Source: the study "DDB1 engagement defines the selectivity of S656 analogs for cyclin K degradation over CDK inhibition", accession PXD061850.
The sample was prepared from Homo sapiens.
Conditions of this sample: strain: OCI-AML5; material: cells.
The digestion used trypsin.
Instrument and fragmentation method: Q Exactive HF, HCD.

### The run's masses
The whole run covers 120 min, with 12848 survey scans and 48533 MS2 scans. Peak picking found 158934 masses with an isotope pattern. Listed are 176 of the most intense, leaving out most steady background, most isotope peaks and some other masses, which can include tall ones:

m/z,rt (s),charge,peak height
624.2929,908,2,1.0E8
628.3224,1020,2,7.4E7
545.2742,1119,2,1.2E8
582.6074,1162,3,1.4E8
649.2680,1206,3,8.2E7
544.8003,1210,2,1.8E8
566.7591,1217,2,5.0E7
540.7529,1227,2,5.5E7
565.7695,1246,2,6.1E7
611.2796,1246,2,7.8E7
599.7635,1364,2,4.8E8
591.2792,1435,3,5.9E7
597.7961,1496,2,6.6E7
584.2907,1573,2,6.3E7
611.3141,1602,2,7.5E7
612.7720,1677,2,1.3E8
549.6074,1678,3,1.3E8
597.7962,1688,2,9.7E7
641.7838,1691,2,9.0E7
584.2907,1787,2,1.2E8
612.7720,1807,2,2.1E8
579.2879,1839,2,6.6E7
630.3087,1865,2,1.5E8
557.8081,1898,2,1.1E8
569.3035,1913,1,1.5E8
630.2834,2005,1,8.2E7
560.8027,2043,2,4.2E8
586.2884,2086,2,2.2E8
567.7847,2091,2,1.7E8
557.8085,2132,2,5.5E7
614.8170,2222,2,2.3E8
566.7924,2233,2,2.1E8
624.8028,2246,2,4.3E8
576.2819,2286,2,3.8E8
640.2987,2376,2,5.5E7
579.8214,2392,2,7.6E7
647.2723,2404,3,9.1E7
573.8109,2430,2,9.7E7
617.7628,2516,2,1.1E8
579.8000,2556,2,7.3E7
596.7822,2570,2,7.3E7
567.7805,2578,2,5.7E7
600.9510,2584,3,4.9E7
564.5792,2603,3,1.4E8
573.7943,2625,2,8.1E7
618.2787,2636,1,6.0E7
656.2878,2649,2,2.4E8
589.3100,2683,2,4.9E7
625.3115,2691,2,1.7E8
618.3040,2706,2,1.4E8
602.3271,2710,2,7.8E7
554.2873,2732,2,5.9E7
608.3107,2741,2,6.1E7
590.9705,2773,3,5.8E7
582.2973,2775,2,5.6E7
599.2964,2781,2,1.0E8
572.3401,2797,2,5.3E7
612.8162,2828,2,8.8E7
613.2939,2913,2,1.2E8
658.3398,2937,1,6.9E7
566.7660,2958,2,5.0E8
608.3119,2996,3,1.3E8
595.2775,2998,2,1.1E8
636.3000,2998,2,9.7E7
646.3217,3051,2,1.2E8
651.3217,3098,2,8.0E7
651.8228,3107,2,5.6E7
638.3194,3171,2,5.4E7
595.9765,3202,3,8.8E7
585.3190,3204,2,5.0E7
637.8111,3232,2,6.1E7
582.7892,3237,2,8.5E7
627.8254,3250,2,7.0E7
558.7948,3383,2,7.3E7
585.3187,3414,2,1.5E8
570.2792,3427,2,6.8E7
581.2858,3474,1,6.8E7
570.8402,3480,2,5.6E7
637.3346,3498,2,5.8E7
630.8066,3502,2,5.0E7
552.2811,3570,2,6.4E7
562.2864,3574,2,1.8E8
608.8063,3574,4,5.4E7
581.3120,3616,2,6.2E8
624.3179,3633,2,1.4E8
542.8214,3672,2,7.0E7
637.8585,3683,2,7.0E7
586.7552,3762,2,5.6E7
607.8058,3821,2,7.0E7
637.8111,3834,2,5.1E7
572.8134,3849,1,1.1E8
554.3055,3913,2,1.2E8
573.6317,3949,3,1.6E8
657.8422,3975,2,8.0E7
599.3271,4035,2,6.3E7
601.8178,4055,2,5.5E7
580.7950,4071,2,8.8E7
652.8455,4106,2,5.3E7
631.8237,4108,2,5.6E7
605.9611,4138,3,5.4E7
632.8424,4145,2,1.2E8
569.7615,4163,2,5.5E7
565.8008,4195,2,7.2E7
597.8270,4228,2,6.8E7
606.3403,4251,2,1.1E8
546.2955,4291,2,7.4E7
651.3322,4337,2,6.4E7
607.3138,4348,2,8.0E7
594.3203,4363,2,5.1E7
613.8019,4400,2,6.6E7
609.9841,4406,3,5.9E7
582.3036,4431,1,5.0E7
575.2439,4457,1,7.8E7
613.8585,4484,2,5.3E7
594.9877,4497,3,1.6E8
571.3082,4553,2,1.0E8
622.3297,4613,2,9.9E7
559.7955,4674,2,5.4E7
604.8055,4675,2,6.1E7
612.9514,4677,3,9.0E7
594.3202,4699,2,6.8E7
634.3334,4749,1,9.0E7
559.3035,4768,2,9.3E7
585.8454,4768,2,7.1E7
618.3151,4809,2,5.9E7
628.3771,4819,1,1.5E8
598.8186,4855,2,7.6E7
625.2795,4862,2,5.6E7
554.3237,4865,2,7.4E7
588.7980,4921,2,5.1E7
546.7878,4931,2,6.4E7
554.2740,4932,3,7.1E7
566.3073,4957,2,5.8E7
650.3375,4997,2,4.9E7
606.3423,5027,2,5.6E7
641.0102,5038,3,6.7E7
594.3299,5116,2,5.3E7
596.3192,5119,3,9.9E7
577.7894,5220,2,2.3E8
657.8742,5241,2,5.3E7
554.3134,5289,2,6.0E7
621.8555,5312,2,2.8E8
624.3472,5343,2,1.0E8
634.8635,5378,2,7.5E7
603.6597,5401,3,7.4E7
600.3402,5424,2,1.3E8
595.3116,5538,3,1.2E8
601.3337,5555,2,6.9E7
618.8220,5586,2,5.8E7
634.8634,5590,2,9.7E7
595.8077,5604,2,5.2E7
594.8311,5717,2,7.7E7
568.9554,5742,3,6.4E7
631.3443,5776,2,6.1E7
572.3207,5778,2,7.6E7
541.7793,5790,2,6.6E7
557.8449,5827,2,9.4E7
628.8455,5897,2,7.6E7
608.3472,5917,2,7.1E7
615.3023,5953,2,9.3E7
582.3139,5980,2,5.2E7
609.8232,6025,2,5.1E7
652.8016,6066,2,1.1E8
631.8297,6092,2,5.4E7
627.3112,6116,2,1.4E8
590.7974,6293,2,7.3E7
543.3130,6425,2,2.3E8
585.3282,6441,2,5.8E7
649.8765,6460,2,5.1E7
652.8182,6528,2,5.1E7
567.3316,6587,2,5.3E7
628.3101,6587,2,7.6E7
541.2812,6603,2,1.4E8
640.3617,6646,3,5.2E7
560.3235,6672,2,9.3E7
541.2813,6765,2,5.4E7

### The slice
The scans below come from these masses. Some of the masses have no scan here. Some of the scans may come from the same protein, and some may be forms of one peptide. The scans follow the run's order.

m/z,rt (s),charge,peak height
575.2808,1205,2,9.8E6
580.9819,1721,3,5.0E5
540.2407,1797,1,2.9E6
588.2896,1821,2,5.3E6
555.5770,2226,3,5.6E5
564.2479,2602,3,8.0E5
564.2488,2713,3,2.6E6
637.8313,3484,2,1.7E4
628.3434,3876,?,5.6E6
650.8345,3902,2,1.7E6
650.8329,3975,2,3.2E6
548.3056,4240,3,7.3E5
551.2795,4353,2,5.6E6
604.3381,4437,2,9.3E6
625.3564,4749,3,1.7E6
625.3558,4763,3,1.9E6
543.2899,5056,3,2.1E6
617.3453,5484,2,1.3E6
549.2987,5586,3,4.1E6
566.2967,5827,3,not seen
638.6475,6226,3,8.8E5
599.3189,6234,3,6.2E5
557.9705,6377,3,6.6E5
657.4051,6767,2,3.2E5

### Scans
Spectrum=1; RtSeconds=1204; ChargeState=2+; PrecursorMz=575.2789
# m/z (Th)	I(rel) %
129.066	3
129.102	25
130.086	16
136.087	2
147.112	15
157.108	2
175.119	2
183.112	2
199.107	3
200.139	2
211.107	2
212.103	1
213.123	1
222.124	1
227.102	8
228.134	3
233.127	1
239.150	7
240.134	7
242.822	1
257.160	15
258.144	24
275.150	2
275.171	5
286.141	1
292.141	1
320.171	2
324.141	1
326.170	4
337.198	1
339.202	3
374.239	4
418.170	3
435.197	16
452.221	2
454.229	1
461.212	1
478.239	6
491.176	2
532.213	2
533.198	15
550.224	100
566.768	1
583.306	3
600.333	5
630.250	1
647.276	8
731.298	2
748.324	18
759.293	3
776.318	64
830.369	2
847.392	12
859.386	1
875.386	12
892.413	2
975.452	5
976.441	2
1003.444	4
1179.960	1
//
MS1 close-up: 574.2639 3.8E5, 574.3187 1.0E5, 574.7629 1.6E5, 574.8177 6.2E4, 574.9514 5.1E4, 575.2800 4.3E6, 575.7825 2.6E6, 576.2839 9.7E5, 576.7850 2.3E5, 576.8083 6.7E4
Top hit: RYDDPEVQK
Confidence: 0.99
Identified fragments: y1 +K 147.112; y2 +Q 275.171; y3 +V 374.239; y5 +PE 600.333; b2 +RY 320.171; b3 +D 435.197; b4 +D 550.224; b5 +P 647.276; b5^2+ 324.141; b6 +E 776.318; b7 +V 875.386; b8 +Q 1003.444; y1-H2O 129.102; y1-NH3 130.086; y2-H2O 257.160; y2-NH3 258.144; y5-NH3 583.306; b3-NH3 418.170; b4-H2O 532.213; b4-NH3 533.198; b5-NH3 630.250; b6-NH3 759.293; a6 748.324; a7 847.392; a8 975.452; parent-NH3^2+ 566.768; int. PE-CO 199.107; int. VQ-CO 200.139; int. PE 227.102; int. VQ 228.134; int. PEV 326.170; int. PEVQ 454.229; int. YDDP 491.176

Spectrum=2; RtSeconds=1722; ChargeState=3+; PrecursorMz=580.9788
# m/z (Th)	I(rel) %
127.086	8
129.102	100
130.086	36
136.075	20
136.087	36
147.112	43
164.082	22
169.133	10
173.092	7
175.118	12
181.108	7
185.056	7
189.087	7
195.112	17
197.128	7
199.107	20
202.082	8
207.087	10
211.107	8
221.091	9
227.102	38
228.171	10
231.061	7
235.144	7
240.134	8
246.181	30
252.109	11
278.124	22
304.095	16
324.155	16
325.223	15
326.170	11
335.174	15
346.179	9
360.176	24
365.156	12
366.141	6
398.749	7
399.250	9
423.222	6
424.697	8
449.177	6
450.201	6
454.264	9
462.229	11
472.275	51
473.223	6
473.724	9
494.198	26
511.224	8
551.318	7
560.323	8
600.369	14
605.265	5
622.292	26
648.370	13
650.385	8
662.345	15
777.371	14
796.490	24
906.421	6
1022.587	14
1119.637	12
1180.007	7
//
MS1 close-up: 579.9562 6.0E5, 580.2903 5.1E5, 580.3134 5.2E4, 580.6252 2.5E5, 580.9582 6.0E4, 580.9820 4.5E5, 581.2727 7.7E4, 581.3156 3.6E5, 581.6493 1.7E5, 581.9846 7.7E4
Top hit: [+26.0157]-HNSEKPPEPVKPEVK
Confidence: 0.85
Lower-ranked matches: another sequence or form - 0.15
Identified fragments: y1 +K 147.112; y2 +V 246.181; y4 +PE 472.275; y5 +K 600.369; y7 +PV 796.490; y7^2+ 398.749; y9 +PE 1022.587; y10 +P 1119.637; y10^2+ 560.323; b1 +[+26.0157]-H 164.082; b2 +N 278.124; b3 +S 365.156; b4 +E 494.198; b5 +K 622.292; b6^2+ +P 360.176; b8^2+ +PE 473.223; y1-H2O 129.102; y1-NH3 130.086; y2-H2O 228.171; y4-H2O 454.264; y10-H2O^2+ 551.318; b5-NH3 605.265; a1 136.087; int. PV-CO 169.133; int. PP 195.112; int. PV 197.128; int. PE-CO 199.107; int. NS 202.082; int. PE 227.102; int. PPE 324.155; int. PVK 325.223; int. EPV 326.170; int. PEPV 423.222; int. PPEPVK 648.370; int. PVKPEV 650.385

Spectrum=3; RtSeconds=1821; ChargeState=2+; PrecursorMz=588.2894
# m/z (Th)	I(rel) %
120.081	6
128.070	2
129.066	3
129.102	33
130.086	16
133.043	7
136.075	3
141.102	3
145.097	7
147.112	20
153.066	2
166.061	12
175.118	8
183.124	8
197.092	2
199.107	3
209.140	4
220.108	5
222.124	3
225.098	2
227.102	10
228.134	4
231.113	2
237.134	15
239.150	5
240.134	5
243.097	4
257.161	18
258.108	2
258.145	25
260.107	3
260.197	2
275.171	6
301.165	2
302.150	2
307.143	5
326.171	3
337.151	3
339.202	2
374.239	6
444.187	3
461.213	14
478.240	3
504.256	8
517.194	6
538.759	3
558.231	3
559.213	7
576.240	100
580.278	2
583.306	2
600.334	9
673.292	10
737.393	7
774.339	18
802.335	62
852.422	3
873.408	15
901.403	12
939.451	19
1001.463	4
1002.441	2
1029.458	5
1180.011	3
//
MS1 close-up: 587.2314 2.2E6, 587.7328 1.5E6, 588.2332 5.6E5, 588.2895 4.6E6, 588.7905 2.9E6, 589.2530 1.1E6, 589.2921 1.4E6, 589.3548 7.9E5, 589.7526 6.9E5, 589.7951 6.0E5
Against scan 1, this peptide measures about 26.02 Da heavier. Recurring here: scan 1's y1, y2, y3 and y5. Moved by the same mass, divided by the ion's charge: scan 1's b3 to 461.213, b4 to 576.240, b5 to 673.292, b5^2+ to 337.151, b6 to 802.335.
Top hit: [+26.0157]-RYDDPEVQK
Confidence: 0.85
Lower-ranked matches: another sequence or form - 0.15
Identified fragments: y1 +K 147.112; y2 +Q 275.171; y3 +V 374.239; y5 +PE 600.334; b1 +[+26.0157]-R 183.124; b3 +YD 461.213; b4 +D 576.240; b5 +P 673.292; b5^2+ 337.151; b6 +E 802.335; b7 +V 901.403; b8 +Q 1029.458; y1-H2O 129.102; y1-NH3 130.086; y2-H2O 257.161; y2-NH3 258.145; y5-NH3 583.306; b3-NH3 444.187; b4-H2O 558.231; b4-NH3 559.213; a6 774.339; a7 873.408; a8 1001.463; int. PE-CO 199.107; int. PE 227.102; int. VQ 228.134; int. PEV 326.171; immonium Y 136.075

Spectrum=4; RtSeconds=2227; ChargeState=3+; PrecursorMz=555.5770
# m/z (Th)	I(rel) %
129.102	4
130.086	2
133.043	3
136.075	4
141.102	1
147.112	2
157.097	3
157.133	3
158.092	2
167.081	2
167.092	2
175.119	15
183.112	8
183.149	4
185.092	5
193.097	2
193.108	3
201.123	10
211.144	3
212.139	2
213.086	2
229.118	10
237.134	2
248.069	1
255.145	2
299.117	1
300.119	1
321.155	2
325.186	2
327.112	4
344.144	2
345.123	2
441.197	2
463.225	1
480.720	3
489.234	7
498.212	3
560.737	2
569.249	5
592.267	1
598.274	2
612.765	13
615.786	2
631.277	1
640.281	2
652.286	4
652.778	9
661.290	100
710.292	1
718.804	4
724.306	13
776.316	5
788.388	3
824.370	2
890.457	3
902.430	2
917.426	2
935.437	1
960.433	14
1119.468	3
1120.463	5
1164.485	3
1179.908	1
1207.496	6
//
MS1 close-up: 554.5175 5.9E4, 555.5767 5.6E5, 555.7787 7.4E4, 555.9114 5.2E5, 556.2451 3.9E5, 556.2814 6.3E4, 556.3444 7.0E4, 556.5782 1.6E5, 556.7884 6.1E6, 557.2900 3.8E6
Top hit: LDDPSC[+57.0215]PRPEC[+57.0215]YR
Confidence: 0.99
Identified fragments: y1 +R 175.119; y3 +C[+57.0215]Y 498.212; y5 +PE 724.306; y7^2+ +PR 489.234; y8^2+ +C[+57.0215] 569.249; y9^2+ +S 612.765; y10^2+ +P 661.290; y11^2+ +D 718.804; y12^2+ +D 776.316; b2 +LD 229.118; b3 +D 344.144; b4 +P 441.197; y1-NH3 158.092; y2-NH3 321.155; y7-NH3 960.433; y7-NH3^2+ 480.720; y8-NH3 1120.463; y8-NH3^2+ 560.737; y9-NH3 1207.496; y10-H2O^2+ 652.286; y10-NH3^2+ 652.778; y11-NH3^2+ 710.292; a2 201.123; int. PS-CO 157.097; int. PS-H2O 167.081; int. PS 185.092; int. DP 213.086; int. SC[+57.0215] 248.069; int. DPS 300.119; int. PSC[+57.0215]-H2O 327.112; int. PSC[+57.0215] 345.123; int. PSC[+57.0215]PR 598.274; immonium C(cam) 133.043; immonium Y 136.075

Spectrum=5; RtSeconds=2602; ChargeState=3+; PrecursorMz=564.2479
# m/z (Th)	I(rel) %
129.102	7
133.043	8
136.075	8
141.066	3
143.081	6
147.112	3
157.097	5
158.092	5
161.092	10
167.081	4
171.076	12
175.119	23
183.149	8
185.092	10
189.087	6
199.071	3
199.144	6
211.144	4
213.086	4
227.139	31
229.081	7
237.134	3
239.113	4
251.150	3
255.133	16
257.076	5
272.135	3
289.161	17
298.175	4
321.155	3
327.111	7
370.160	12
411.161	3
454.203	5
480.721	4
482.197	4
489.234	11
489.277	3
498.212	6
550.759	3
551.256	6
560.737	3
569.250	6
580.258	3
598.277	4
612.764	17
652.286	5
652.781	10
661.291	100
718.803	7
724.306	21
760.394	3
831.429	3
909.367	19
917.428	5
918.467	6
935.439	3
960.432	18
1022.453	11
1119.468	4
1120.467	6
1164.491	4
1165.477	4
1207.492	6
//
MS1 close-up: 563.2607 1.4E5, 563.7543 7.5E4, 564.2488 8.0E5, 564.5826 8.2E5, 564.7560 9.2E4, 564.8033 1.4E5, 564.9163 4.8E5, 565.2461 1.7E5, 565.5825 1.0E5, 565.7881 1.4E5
Against scan 4, the neutral mass is about 26.01 Da heavier. Recurring here: that scan's y1, y3, y5, y7^2+, y8^2+, y9^2+, y10^2+ and y11^2+. Shifted by that mass: that scan's b2 to 255.133, b3 to 370.160.
Top hit: [+26.0157]-LDDPSC[+57.0215]PRPEC[+57.0215]YR
Confidence: 0.90
Identified fragments: y1 +R 175.119; y3 +C[+57.0215]Y 498.212; y5 +PE 724.306; y7^2+ +PR 489.234; y8^2+ +C[+57.0215] 569.250; y9^2+ +S 612.764; y10^2+ +P 661.291; y11^2+ +D 718.803; b2 +[+26.0157]-LD 255.133; b3 +D 370.160; y1-NH3 158.092; y2-NH3 321.155; y7-NH3 960.432; y7-NH3^2+ 480.721; y8-NH3 1120.467; y8-NH3^2+ 560.737; y9-NH3 1207.492; y10-H2O^2+ 652.286; y10-NH3^2+ 652.781; a2 227.139; int. PS-CO 157.097; int. PS-H2O 167.081; int. PS 185.092; int. DP 213.086; int. PSC[+57.0215]PR 598.277; immonium C(cam) 133.043; immonium Y 136.075

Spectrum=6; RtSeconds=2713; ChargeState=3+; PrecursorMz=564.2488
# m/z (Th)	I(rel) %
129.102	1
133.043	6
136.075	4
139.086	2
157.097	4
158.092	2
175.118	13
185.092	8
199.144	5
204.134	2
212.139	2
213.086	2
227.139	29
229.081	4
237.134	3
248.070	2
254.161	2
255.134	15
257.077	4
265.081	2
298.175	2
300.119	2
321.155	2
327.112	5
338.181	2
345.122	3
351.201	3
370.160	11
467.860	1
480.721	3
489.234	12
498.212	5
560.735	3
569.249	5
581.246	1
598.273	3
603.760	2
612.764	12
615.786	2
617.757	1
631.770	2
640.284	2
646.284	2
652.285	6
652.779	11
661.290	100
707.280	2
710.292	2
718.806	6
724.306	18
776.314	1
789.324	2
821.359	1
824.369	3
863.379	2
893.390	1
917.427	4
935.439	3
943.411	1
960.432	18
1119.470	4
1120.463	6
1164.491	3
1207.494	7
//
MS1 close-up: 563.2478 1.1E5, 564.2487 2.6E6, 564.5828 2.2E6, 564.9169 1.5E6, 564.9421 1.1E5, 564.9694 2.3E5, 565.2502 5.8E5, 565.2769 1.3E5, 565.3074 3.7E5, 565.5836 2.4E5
Same precursor as scan 5, but 2 min later. Shared peaks include scan 5's y1, y3, y5, y7^2+, y8^2+, y9^2+, y10^2+ and y11^2+.
Top hit: [+26.0157]-LDDPSC[+57.0215]PRPEC[+57.0215]YR
Confidence: 0.85
Lower-ranked matches: another sequence or form - 0.15
Identified fragments: y1 +R 175.118; y2 +Y 338.181; y3 +C[+57.0215] 498.212; y5 +PE 724.306; y7^2+ +PR 489.234; y8^2+ +C[+57.0215] 569.249; y9^2+ +S 612.764; y10^2+ +P 661.290; y11^2+ +D 718.806; y12^2+ +D 776.314; b2 +[+26.0157]-LD 255.134; b3 +D 370.160; y1-NH3 158.092; y2-NH3 321.155; y5-NH3 707.280; y6-NH3 863.379; y7-NH3 960.432; y7-NH3^2+ 480.721; y8-H2O 1119.470; y8-NH3 1120.463; y8-NH3^2+ 560.735; y9-NH3 1207.494; y9-H2O^2+ 603.760; y10-H2O^2+ 652.285; y10-NH3^2+ 652.779; y11-NH3^2+ 710.292; a2 227.139; int. PS-CO 157.097; int. PS 185.092; int. DP 213.086; int. SC[+57.0215] 248.070; int. PR 254.161; int. DPS 300.119; int. PSC[+57.0215]-H2O 327.112; int. PSC[+57.0215] 345.122; int. PSC[+57.0215]PR 598.273; int. PRPEC[+57.0215] 640.284; immonium C(cam) 133.043; immonium Y 136.075

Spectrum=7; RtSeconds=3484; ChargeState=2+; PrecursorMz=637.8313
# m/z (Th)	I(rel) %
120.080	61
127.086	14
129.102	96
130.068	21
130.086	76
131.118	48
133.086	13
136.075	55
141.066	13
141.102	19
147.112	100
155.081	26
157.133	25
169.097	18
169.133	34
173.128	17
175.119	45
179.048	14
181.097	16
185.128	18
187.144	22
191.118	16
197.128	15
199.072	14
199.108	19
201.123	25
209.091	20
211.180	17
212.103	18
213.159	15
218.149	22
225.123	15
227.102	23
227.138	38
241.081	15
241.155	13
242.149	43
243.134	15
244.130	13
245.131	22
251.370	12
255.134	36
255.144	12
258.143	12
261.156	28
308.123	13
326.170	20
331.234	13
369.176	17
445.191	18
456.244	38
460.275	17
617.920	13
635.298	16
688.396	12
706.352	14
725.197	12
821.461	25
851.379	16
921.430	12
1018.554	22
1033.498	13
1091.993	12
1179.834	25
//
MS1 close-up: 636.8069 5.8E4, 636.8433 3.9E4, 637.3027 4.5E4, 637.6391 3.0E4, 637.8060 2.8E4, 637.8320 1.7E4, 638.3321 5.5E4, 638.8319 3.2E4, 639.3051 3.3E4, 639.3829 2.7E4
Top hit: LQEESDLELAK
Confidence: 0.90
Identified fragments: y1 +K 147.112; y2 +A 218.149; y3 +L 331.234; y4 +E 460.275; y9 1033.498; b2 +LQ 242.149; y1-H2O 129.102; y1-NH3 130.086; y2-NH3 201.123; b2-NH3 225.123; int. ESDL 445.191

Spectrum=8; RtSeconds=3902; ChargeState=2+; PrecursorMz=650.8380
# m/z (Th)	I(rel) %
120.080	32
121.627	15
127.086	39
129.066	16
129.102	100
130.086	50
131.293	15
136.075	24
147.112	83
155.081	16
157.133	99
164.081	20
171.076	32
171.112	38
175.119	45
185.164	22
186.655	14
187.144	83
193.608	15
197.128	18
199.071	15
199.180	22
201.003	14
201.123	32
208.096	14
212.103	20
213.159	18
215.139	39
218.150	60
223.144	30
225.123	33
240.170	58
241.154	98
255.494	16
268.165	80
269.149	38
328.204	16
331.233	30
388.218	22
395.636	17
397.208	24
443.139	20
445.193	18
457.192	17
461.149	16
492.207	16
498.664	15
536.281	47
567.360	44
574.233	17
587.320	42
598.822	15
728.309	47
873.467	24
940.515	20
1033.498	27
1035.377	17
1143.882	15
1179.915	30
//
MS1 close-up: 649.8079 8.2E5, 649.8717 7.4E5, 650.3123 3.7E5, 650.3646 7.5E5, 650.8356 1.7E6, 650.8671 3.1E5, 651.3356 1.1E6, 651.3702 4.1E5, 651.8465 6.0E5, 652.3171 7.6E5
Relative to scan 7, the neutral mass is about 26.01 Da heavier. The peaks in common include scan 7's y1, y2, y3 and y9. Shifted by that mass: that scan's b2 to 268.165.
Top hit: [+26.0157]-LQEESDLELAK
Confidence: 0.90
Identified fragments: y1 +K 147.112; y2 +A 218.150; y3 +L 331.233; y9 1033.498; b2 +[+26.0157]-LQ 268.165; b3 +E 397.208; b6 +ESD 728.309; y1-H2O 129.102; y1-NH3 130.086; y2-NH3 201.123; a2 240.170; int. ESDL 445.193; int. EESD 461.149

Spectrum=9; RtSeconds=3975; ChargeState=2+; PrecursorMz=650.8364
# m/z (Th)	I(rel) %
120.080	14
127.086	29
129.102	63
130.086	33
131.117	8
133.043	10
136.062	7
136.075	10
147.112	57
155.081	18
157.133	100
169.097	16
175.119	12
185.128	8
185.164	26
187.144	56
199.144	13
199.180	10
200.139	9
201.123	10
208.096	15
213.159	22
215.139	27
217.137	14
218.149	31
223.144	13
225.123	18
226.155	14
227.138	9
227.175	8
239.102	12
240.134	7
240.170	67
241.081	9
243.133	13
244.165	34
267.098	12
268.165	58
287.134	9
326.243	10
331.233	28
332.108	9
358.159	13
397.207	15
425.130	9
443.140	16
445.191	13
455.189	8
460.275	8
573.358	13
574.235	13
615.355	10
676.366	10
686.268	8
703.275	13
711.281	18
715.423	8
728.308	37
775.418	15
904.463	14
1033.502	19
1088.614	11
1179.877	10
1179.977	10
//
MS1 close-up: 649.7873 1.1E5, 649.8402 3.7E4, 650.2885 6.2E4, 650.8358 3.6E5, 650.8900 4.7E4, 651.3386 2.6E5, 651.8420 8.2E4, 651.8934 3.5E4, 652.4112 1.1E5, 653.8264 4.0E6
Same precursor as scan 8. Shared peaks include scan 8's b2, b3, b6, y1, y2, y3 and y9.
Top hit: [+26.0157]-LQEESDLELAK
Confidence: 0.90
Identified fragments: y1 +K 147.112; y2 +A 218.149; y3 +L 331.233; y4 +E 460.275; y5 +L 573.358; y7 +SD 775.418; y8 +E 904.463; y9 +E 1033.502; b2 +[+26.0157]-LQ 268.165; b3 +E 397.207; b6 +ESD 728.308; y1-H2O 129.102; y1-NH3 130.086; y2-H2O 200.139; y2-NH3 201.123; b6-NH3 711.281; a2 240.170; int. ESD 332.108; int. DLE 358.159; int. ESDL 445.191

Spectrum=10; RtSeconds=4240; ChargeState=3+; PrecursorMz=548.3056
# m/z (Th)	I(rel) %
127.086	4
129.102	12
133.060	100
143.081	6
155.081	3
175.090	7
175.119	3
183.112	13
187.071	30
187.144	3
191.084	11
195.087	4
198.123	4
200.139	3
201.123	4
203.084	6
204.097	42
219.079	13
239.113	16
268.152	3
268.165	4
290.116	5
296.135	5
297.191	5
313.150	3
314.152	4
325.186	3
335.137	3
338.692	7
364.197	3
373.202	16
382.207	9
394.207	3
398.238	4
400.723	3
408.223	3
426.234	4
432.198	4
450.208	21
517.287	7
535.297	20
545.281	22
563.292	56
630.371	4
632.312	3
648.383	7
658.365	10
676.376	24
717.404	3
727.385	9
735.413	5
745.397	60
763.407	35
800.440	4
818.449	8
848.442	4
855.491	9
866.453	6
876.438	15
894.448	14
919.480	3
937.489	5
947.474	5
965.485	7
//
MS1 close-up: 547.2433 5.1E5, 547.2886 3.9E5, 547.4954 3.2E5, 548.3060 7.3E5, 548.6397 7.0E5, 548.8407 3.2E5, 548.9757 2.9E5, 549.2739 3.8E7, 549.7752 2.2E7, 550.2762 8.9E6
Top hit: unassigned

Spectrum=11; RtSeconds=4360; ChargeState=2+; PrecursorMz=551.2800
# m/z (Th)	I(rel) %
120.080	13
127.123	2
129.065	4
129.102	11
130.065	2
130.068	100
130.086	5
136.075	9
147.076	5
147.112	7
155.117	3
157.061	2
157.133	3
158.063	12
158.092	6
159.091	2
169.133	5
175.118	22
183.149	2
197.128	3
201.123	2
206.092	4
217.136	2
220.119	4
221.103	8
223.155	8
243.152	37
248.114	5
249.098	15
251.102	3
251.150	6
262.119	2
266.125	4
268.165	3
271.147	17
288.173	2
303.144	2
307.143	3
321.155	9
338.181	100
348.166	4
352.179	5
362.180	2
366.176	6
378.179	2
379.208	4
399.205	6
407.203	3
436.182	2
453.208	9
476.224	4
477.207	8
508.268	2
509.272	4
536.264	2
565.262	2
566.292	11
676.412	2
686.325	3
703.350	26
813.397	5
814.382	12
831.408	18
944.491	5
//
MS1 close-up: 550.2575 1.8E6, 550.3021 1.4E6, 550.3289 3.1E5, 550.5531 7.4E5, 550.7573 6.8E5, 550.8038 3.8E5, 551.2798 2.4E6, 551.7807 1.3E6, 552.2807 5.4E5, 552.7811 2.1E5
Top hit: [+26.0157]-MLQHIDYR
Confidence: 0.90
Identified fragments: y1 +R 175.118; y2 +Y 338.181; y3 +D 453.208; y4 +I 566.292; y5 +H 703.350; y5^2+ 352.179; y6 +Q 831.408; y7 +L 944.491; b1 +[+26.0157]-M 158.063; b2 +L 271.147; b3 +Q 399.205; b4 +H 536.264; y1-NH3 158.092; y2-NH3 321.155; y3-NH3 436.182; y5-NH3 686.325; y6-H2O 813.397; y6-NH3 814.382; y6-H2O^2+ 407.203; a1 130.068; a2 243.152; a4 508.268; int. HI-CO 223.155; int. HI 251.150; int. QH 266.125; int. HID 366.176; int. LQH 379.208; immonium Y 136.075

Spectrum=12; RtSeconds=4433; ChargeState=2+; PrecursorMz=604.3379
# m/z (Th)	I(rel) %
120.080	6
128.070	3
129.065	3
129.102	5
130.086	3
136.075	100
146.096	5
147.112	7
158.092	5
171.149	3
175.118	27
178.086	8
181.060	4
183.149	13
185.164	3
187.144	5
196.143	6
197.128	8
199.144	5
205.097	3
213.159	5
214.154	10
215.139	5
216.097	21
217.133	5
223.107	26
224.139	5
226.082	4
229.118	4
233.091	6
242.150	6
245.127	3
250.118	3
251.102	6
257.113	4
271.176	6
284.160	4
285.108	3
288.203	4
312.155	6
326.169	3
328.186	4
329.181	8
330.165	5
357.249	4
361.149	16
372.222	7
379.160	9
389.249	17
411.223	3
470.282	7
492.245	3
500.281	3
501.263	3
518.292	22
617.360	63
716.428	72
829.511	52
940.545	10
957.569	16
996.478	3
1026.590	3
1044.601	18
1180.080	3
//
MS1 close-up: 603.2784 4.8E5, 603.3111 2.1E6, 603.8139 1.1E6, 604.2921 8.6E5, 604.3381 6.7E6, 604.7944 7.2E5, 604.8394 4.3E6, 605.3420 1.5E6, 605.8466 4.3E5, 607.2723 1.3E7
Top hit: YSQLVVETIR
Confidence: 0.99
Identified fragments: y1 +R 175.118; y2 +I 288.203; y3 +T 389.249; y4 +E 518.292; y5 +V 617.360; y6 +V 716.428; y7 +L 829.511; y8 +Q 957.569; y9 +S 1044.601; b2 +YS 251.102; b3 +Q 379.160; b4 +L 492.245; y1-NH3 158.092; y2-NH3 271.176; y3-NH3 372.222; y4-H2O 500.281; y4-NH3 501.263; y8-NH3 940.545; y8-H2O^2+ 470.282; y9-H2O 1026.590; b2-H2O 233.091; b3-H2O 361.149; a2 223.107; int. VV-CO 171.149; int. LV-CO 185.164; int. TI-CO 187.144; int. TI-H2O 197.128; int. VV 199.144; int. LV 213.159; int. QL-CO 214.154; int. TI 215.139; int. SQ 216.097; int. VE 229.118; int. QL 242.150; int. VET-H2O 312.155; int. VVE 328.186; int. SQL 329.181; int. VET 330.165; immonium Y 136.075

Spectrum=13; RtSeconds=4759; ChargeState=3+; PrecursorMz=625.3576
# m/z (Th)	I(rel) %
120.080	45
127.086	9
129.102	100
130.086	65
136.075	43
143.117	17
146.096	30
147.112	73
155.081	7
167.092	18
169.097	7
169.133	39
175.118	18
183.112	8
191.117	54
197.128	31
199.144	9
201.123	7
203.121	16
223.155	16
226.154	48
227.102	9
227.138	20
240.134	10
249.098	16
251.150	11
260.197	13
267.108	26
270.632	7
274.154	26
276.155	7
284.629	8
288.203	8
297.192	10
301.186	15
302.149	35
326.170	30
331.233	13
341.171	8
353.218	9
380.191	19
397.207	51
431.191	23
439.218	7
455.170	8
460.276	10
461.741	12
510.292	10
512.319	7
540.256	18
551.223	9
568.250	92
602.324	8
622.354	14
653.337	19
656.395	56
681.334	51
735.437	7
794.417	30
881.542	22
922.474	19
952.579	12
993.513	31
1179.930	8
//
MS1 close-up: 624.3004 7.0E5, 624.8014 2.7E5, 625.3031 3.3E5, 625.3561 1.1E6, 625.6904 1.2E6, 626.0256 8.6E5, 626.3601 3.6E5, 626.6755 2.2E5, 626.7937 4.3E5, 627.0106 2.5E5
Top hit: [+26.0157]-FQEHIIQAPKPVEAIK
Confidence: 0.85
Lower-ranked matches: another sequence or form - 0.15
Identified fragments: y1 +K 147.112; y2 +I 260.197; y3 +A 331.233; y4 +E 460.276; y6 +PV 656.395; y8 +PK 881.542; y9 +A 952.579; b2 +[+26.0157]-FQ 302.149; b3 +E 431.191; b4 +H 568.250; b4^2+ 284.629; b5 +I 681.334; b5^2+ 341.171; b6 +I 794.417; b7 +Q 922.474; b7^2+ 461.741; b8 +A 993.513; y1-H2O 129.102; y1-NH3 130.086; b4-NH3 551.223; a1 146.096; a2 274.154; a4 540.256; a5 653.337; int. AP 169.097; int. PV-CO 169.133; int. PV 197.128; int. HI-CO 223.155; int. PK 226.154; int. EH-H2O 249.098; int. HI 251.150; int. EH 267.108; int. APK 297.192; int. PVE 326.170; int. EHI 380.191; int. PVEA 397.207; int. PVEAI 510.292; int. PKPVEA 622.354; immonium F 120.080

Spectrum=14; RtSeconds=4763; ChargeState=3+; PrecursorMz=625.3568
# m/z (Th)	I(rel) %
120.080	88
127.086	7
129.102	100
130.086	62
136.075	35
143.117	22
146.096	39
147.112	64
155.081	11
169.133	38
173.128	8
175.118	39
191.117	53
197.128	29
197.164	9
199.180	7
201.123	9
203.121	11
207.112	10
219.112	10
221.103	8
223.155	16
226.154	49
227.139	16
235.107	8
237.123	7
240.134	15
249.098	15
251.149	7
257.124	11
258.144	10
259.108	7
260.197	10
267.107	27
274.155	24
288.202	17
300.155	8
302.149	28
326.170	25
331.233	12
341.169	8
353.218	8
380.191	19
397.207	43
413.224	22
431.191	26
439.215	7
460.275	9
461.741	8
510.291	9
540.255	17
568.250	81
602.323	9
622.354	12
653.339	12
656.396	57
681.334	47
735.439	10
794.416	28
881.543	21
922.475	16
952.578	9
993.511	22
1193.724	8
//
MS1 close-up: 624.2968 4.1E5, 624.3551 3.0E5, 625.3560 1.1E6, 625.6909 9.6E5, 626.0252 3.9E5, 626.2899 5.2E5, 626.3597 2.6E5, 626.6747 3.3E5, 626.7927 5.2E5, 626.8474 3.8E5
The same precursor as scan 13 and at about the same time. Recurring here: scan 13's b8, y1, y2, y3, y4, y6, y8 and y9.
Top hit: [+26.0157]-FQEHIIQAPKPVEAIK
Confidence: 0.85
Lower-ranked matches: another sequence or form - 0.15
Identified fragments: y1 +K 147.112; y2 +I 260.197; y3 +A 331.233; y4 +E 460.275; y6 +PV 656.396; y8 +PK 881.543; y9 +A 952.578; y11 +IQ 1193.724; b2 +[+26.0157]-FQ 302.149; b3 +E 431.191; b4 +H 568.250; b5 +I 681.334; b5^2+ 341.169; b6 +I 794.416; b7 +Q 922.475; b7^2+ 461.741; b8 +A 993.511; y1-H2O 129.102; y1-NH3 130.086; a1 146.096; a2 274.155; a4 540.255; a5 653.339; int. PV-CO 169.133; int. PV 197.128; int. HI-CO 223.155; int. PK 226.154; int. EH-H2O 249.098; int. HI 251.149; int. EH 267.107; int. VEA 300.155; int. PVE 326.170; int. EHI 380.191; int. PVEA 397.207; int. PVEAI 510.291; int. PKPVEA 622.354; immonium F 120.080

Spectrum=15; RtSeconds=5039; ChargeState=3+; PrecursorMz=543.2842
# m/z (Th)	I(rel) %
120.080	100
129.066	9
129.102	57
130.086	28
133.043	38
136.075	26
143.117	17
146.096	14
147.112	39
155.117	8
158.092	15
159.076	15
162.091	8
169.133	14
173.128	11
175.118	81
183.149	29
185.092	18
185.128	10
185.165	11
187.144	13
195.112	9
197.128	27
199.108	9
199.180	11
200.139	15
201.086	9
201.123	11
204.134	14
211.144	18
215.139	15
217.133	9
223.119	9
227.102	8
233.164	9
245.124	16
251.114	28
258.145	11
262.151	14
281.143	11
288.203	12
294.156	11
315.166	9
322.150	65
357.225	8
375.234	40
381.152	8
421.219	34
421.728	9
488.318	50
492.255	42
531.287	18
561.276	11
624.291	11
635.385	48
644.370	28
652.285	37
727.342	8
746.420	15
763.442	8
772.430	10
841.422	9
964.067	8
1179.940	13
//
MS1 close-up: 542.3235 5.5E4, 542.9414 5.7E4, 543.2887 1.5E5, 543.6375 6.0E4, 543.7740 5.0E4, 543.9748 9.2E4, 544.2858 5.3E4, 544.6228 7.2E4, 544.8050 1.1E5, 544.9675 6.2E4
Top hit: [+26.0157]-SHAVAC[+57.0215]VNQFIISR
Confidence: 0.90
Identified fragments: y1 +R 175.118; y2 +S 262.151; y3 +I 375.234; y4 +I 488.318; y5 +F 635.385; y6 +Q 763.442; b2 +[+26.0157]-SH 251.114; b3 +A 322.150; b4 +V 421.219; b5 +A 492.255; b6 +C[+57.0215] 652.285; y1-NH3 158.092; y2-NH3 245.124; y3-H2O 357.225; y6-NH3 746.420; a2 223.119; a3 294.156; a6 624.291; int. IS-CO 173.128; int. IS 201.123; immonium F 120.080; immonium C(cam) 133.043

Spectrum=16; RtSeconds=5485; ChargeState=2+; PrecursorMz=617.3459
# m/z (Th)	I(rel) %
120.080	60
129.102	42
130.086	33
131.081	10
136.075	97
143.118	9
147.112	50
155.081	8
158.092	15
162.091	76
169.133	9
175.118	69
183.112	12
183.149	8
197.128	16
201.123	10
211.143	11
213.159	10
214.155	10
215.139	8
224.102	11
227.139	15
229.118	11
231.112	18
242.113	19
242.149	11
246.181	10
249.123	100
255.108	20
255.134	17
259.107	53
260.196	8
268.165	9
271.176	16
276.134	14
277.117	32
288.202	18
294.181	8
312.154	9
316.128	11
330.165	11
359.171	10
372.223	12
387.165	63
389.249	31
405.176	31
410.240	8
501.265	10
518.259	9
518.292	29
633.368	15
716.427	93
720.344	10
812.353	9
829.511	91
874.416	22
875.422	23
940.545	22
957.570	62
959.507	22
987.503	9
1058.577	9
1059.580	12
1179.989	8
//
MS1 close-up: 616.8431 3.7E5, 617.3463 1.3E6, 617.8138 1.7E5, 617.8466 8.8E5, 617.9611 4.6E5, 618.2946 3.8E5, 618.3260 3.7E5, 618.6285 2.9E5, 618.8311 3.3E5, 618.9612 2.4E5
Compared with scan 12, the neutral mass is about 26.02 Da heavier. Recurring here: that scan's y1, y2, y3, y4, y6, y7 and y8. Shifted by that mass: scan 12's b2 to 277.117, b3 to 405.176, b4 to 518.259.
Top hit: [+26.0157]-YSQLVVETIR
Confidence: 0.90
Identified fragments: y1 +R 175.118; y2 +I 288.202; y3 +T 389.249; y4 +E 518.292; y6 +VV 716.427; y7 +L 829.511; y8 +Q 957.570; b2 +[+26.0157]-YS 277.117; b3 +Q 405.176; b4 +L 518.259; y1-NH3 158.092; y2-NH3 271.176; y3-NH3 372.223; y4-NH3 501.265; y8-NH3 940.545; b2-H2O 259.107; b3-H2O 387.165; a1 162.091; a2 249.123; int. TI-H2O 197.128; int. VE-CO 201.123; int. LV 213.159; int. QL-CO 214.155; int. TI 215.139; int. VE 229.118; int. QL 242.149; int. VET-H2O 312.154; int. VET 330.165; immonium Y 136.075

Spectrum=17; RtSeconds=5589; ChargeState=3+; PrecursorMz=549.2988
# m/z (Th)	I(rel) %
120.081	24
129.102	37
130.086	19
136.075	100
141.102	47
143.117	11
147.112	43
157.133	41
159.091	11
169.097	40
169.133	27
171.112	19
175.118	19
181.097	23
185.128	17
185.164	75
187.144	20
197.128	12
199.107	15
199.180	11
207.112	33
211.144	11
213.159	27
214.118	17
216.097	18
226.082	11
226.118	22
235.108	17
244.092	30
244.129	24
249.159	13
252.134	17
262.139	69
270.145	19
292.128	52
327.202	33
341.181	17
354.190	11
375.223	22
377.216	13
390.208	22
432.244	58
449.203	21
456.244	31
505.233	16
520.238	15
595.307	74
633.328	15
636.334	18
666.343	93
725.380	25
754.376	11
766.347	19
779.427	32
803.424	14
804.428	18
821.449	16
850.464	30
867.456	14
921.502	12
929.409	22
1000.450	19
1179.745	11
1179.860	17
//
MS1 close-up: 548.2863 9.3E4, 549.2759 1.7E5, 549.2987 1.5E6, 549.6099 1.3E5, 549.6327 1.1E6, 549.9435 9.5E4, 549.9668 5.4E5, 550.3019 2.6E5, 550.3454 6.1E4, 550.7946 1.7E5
Top hit: VINEPTAAALAYGLDK
Confidence: 0.99
Identified fragments: y1 +K 147.112; y2 +D 262.139; y3 +L 375.223; y4 +G 432.244; y5 +Y 595.307; y6 +A 666.343; y7 +L 779.427; y8 +A 850.464; y9 +A 921.502; b2 +VI 213.159; b3 +N 327.202; b4 +E 456.244; b7 +PTA 725.380; b9 +AA 867.456; y1-H2O 129.102; y1-NH3 130.086; y2-H2O 244.129; b6-H2O 636.334; a2 185.164; int. GL-CO 143.117; int. AL-CO 157.133; int. GL 171.112; int. PT-H2O 181.097; int. AL 185.128; int. PT 199.107; int. AY-CO 207.112; int. AAA 214.118; int. NE-CO 216.097; int. NE-H2O 226.082; int. AY 235.108; int. NE 244.092; int. PTA-H2O 252.134; int. PTA 270.145; int. AYG 292.128; int. PTAA 341.181; int. YGLD 449.203; immonium Y 136.075

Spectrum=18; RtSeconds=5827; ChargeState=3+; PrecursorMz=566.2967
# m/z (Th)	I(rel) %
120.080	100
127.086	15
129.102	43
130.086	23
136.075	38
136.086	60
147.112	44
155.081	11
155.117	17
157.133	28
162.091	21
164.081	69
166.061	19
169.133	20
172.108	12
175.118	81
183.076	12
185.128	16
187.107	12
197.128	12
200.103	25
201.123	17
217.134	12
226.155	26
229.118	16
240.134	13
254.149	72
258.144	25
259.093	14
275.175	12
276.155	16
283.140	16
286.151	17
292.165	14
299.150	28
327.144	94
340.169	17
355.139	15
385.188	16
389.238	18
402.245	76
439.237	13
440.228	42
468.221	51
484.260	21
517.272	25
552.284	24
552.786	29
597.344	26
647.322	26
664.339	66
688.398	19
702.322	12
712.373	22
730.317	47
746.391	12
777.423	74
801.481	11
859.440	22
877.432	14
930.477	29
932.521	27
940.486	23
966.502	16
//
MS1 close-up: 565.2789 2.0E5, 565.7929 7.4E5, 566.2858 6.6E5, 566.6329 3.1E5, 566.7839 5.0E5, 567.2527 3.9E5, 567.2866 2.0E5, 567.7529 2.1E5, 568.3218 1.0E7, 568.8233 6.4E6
Top hit: [+26.0157]-AGQQGLSVAFDLATHR
Confidence: 0.85
Lower-ranked matches: another sequence or form - 0.15
Identified fragments: y1 +R 175.118; y4 +ATH 484.260; y5 +L 597.344; y6 +D 712.373; y7 +F 859.440; y8 +A 930.477; b2 +[+26.0157]-AG 155.081; b3 +Q 283.140; b5 +QG 468.221; a2 127.086; int. GLS-H2O 240.134; int. GLS 258.144; immonium F 120.080

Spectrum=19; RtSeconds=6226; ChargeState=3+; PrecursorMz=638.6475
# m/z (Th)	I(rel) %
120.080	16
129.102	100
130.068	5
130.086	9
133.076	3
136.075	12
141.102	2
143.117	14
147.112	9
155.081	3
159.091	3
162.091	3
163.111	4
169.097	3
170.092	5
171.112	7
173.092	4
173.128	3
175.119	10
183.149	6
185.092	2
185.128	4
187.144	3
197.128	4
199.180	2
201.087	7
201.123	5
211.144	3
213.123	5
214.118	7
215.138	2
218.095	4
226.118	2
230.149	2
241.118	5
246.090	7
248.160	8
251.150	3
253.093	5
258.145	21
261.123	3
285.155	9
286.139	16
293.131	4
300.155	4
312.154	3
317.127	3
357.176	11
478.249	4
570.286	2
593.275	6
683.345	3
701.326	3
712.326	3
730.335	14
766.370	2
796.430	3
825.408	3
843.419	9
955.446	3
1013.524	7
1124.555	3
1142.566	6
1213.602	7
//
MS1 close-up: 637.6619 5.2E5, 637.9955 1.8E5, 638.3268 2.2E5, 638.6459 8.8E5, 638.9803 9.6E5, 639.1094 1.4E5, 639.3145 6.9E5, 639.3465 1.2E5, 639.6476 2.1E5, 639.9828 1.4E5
Top hit: [+57.0215]-VEAVNMAEGIIHDTETK
Confidence: 0.75
Lower-ranked matches: another sequence or form - 0.25
Identified fragments: y1 +K 147.112; y2 +T 248.160; y4 +TE 478.249; y5 +D 593.275; y6 +H 730.335; y7 +I 843.419; y9 +GI 1013.524; y10 +E 1142.566; y11 +A 1213.602; b2 +[+57.0215]-VE 286.139; b3 +A 357.176; b5 +VN 570.286; b6 +M 701.326; y1-NH3 130.086; y2-H2O 230.149; y6-H2O 712.326; y7-H2O 825.408; y10-H2O 1124.555; a1 129.102; a2 258.145; int. AV-CO 143.117; int. AV 171.112; int. EA-CO 173.092; int. EA 201.087; int. VN 214.118; int. NM-CO 218.095; int. NM 246.090; int. IH 251.150; int. HD 253.093; int. AVN 285.155; int. EAV 300.155; int. NMA 317.127

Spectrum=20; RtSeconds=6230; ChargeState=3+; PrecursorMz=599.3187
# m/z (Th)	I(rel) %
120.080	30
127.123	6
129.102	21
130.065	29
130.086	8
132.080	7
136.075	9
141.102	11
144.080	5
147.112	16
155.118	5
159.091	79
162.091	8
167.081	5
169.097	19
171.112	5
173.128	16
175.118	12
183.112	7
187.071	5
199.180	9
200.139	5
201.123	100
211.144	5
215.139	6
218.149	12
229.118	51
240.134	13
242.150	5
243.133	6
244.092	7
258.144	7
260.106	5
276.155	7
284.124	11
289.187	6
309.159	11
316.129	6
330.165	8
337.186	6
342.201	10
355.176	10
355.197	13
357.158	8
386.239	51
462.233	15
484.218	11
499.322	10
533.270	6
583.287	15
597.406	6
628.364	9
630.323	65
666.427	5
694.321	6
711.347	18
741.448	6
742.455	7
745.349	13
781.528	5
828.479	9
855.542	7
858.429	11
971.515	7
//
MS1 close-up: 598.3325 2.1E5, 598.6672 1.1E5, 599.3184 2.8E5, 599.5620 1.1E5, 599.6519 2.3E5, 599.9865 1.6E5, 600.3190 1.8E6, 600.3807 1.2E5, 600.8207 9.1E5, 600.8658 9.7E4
Top hit: [+26.0157]-KAEPMQWASLELPAAK
Confidence: 0.85
Lower-ranked matches: another sequence or form - 0.15
Identified fragments: y1 +K 147.112; y2 +A 218.149; y3 +A 289.187; y4 +P 386.239; y5 +L 499.322; y6 +E 628.364; y7 +L 741.448; y8 +S 828.479; b1 +[+26.0157]-K 155.118; b3 +AE 355.197; b5 +PM 583.287; b6 +Q 711.347; y1-H2O 129.102; y1-NH3 130.086; y2-H2O 200.139; y2-NH3 201.123; b3-H2O 337.186; b3-H2O^2+ 169.097; b6-NH3 694.321; a1 127.123; int. LP 211.144; int. LE-CO 215.139; int. PAA 240.134; int. LE 243.133; int. MQ 260.106; int. SLE 330.165; int. PMQ 357.158; immonium W 159.091

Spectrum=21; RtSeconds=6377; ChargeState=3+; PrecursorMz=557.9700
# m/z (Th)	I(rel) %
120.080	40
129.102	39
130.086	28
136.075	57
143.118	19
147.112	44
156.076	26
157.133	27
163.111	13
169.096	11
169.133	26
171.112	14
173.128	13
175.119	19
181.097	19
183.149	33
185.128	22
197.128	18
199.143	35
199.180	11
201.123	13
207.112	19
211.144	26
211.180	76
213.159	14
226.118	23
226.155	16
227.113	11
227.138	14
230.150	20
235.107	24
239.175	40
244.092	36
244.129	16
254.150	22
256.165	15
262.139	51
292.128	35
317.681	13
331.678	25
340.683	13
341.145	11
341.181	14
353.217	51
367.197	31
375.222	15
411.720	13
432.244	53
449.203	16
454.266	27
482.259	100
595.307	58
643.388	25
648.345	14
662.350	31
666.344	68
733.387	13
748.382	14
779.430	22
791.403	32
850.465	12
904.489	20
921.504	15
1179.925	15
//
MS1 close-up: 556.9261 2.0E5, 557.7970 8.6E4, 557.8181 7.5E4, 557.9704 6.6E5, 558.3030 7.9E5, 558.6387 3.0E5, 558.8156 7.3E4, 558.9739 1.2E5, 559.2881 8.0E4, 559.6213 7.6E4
Relative to scan 17, the neutral mass is about 26.01 Da heavier. Recurring here: scan 17's y2, y3, y4, y5, y6, y7, y8 and y9. Moved by the same mass: scan 17's b2 to 239.175, b3 to 353.217, b4 to 482.259.
Top hit: [+26.0157]-VINEPTAAALAYGLDK
Confidence: 0.90
Identified fragments: y1 +K 147.112; y2 +D 262.139; y3 +L 375.222; y4 +G 432.244; y5 +Y 595.307; y6 +A 666.344; y7 +L 779.430; y8 +A 850.465; y9 +A 921.504; b2 +[+26.0157]-VI 239.175; b3 +N 353.217; b4 +E 482.259; y1-H2O 129.102; y1-NH3 130.086; y2-H2O 244.129; b6-H2O 662.350; b7-H2O 733.387; a2 211.180; a4 454.266; int. GL-CO 143.118; int. AL-CO 157.133; int. GL 171.112; int. AL 185.128; int. AY-CO 207.112; int. AY 235.107; int. NE 244.092; int. AAL 256.165; int. AYG 292.128; int. NEP 341.145; int. PTAA 341.181; int. YGLD 449.203; immonium Y 136.075

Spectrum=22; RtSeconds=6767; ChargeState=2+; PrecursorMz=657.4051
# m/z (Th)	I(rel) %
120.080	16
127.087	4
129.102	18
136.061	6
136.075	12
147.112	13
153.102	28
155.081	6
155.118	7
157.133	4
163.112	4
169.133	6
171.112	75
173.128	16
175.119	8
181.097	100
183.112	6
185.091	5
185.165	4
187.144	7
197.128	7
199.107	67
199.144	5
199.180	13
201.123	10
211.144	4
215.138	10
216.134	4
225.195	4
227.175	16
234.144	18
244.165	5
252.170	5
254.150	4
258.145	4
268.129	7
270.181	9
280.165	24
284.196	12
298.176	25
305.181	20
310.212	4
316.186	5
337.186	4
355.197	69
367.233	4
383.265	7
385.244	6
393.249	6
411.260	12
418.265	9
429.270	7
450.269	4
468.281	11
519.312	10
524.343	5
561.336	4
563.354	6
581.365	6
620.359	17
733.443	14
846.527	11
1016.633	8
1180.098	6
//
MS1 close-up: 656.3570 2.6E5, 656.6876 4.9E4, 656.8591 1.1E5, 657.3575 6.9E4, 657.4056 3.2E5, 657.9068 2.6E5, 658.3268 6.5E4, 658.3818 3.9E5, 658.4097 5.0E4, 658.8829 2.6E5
Top hit: [+26.0157]-ATVGILITTIASK
Confidence: 0.85
Lower-ranked matches: another sequence or form - 0.15
Identified fragments: y1 +K 147.112; y2 +S 234.144; y3 +A 305.181; y4 +I 418.265; y5 +T 519.312; y6 +T 620.359; y7 +I 733.443; y8 +L 846.527; y10 +GI 1016.633; b2 +[+26.0157]-AT 199.107; b3 +V 298.176; b4 +G 355.197; b5 +I 468.281; b6 +L 581.365; y1-H2O 129.102; y2-H2O 216.134; b2-H2O 181.097; b3-H2O 280.165; b4-H2O 337.186; b5-H2O 450.269; b6-H2O 563.354; a2 171.112; a3 270.181; int. TV-CO 173.128; int. TV-H2O 183.112; int. IT-CO 187.144; int. IT-H2O 197.128; int. IL-CO 199.180; int. TV 201.123; int. IT 215.138; int. IL 227.175; int. TVG 258.145; int. GIL 284.196; int. ITT 316.186; int. VGIL 383.265; int. LITT 429.270

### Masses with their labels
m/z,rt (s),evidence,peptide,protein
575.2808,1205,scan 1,RYDDPEVQK,HSPA9
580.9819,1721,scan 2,[+26.0157]-HNSEKPPEPVKPEVK,CHORDC1
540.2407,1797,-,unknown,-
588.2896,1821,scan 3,[+26.0157]-RYDDPEVQK,HSPA9
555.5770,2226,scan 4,LDDPSC[+57.0215]PRPEC[+57.0215]YR,EIF2S3B (or a close relative)
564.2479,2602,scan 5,[+26.0157]-LDDPSC[+57.0215]PRPEC[+57.0215]YR,EIF2S3B (or a close relative)
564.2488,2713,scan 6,[+26.0157]-LDDPSC[+57.0215]PRPEC[+57.0215]YR,EIF2S3B (or a close relative)
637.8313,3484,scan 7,LQEESDLELAK,EIF3J
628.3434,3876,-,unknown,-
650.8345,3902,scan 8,[+26.0157]-LQEESDLELAK,EIF3J
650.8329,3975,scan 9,[+26.0157]-LQEESDLELAK,EIF3J
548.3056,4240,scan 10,unknown,-
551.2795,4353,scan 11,[+26.0157]-MLQHIDYR,SNRPB (or a close relative)
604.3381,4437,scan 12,YSQLVVETIR,H1-10
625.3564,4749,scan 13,[+26.0157]-FQEHIIQAPKPVEAIK,CHORDC1
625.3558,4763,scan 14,[+26.0157]-FQEHIIQAPKPVEAIK,CHORDC1
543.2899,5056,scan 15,[+26.0157]-SHAVAC[+57.0215]VNQFIISR,TNPO1
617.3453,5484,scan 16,[+26.0157]-YSQLVVETIR,H1-10
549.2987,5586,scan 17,VINEPTAAALAYGLDK,HSPA9
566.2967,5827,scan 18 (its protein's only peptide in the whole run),[+26.0157]-AGQQGLSVAFDLATHR,MMUT (rests on one peptide)
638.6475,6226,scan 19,[+57.0215]-VEAVNMAEGIIHDTETK (uncertain),"HSPA9, if the peptide is right"
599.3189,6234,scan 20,[+26.0157]-KAEPMQWASLELPAAK,CHORDC1
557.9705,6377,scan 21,[+26.0157]-VINEPTAAALAYGLDK,HSPA9
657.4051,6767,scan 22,[+26.0157]-ATVGILITTIASK,TNPO1

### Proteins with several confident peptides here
- Scans 1, 3, 17 and 21: 2 peptides of Stress-70 protein, mitochondrial (HSPA9, P38646). These scans cover residues 127-135 and 219-234 of its 679 residues. Scan 19 may belong here too.
- Scans 2, 13, 14 and 20: 3 peptides of Cysteine and histidine-rich domain-containing protein 1 (CHORDC1, Q9UHD1). These scans cover residues 64-78, 92-107 and 306-321 of its 332 residues.
- Scans 15 and 22: 2 peptides of Transportin-1 (TNPO1, Q92973). These scans cover residues 116-128 and 200-213 of its 898 residues.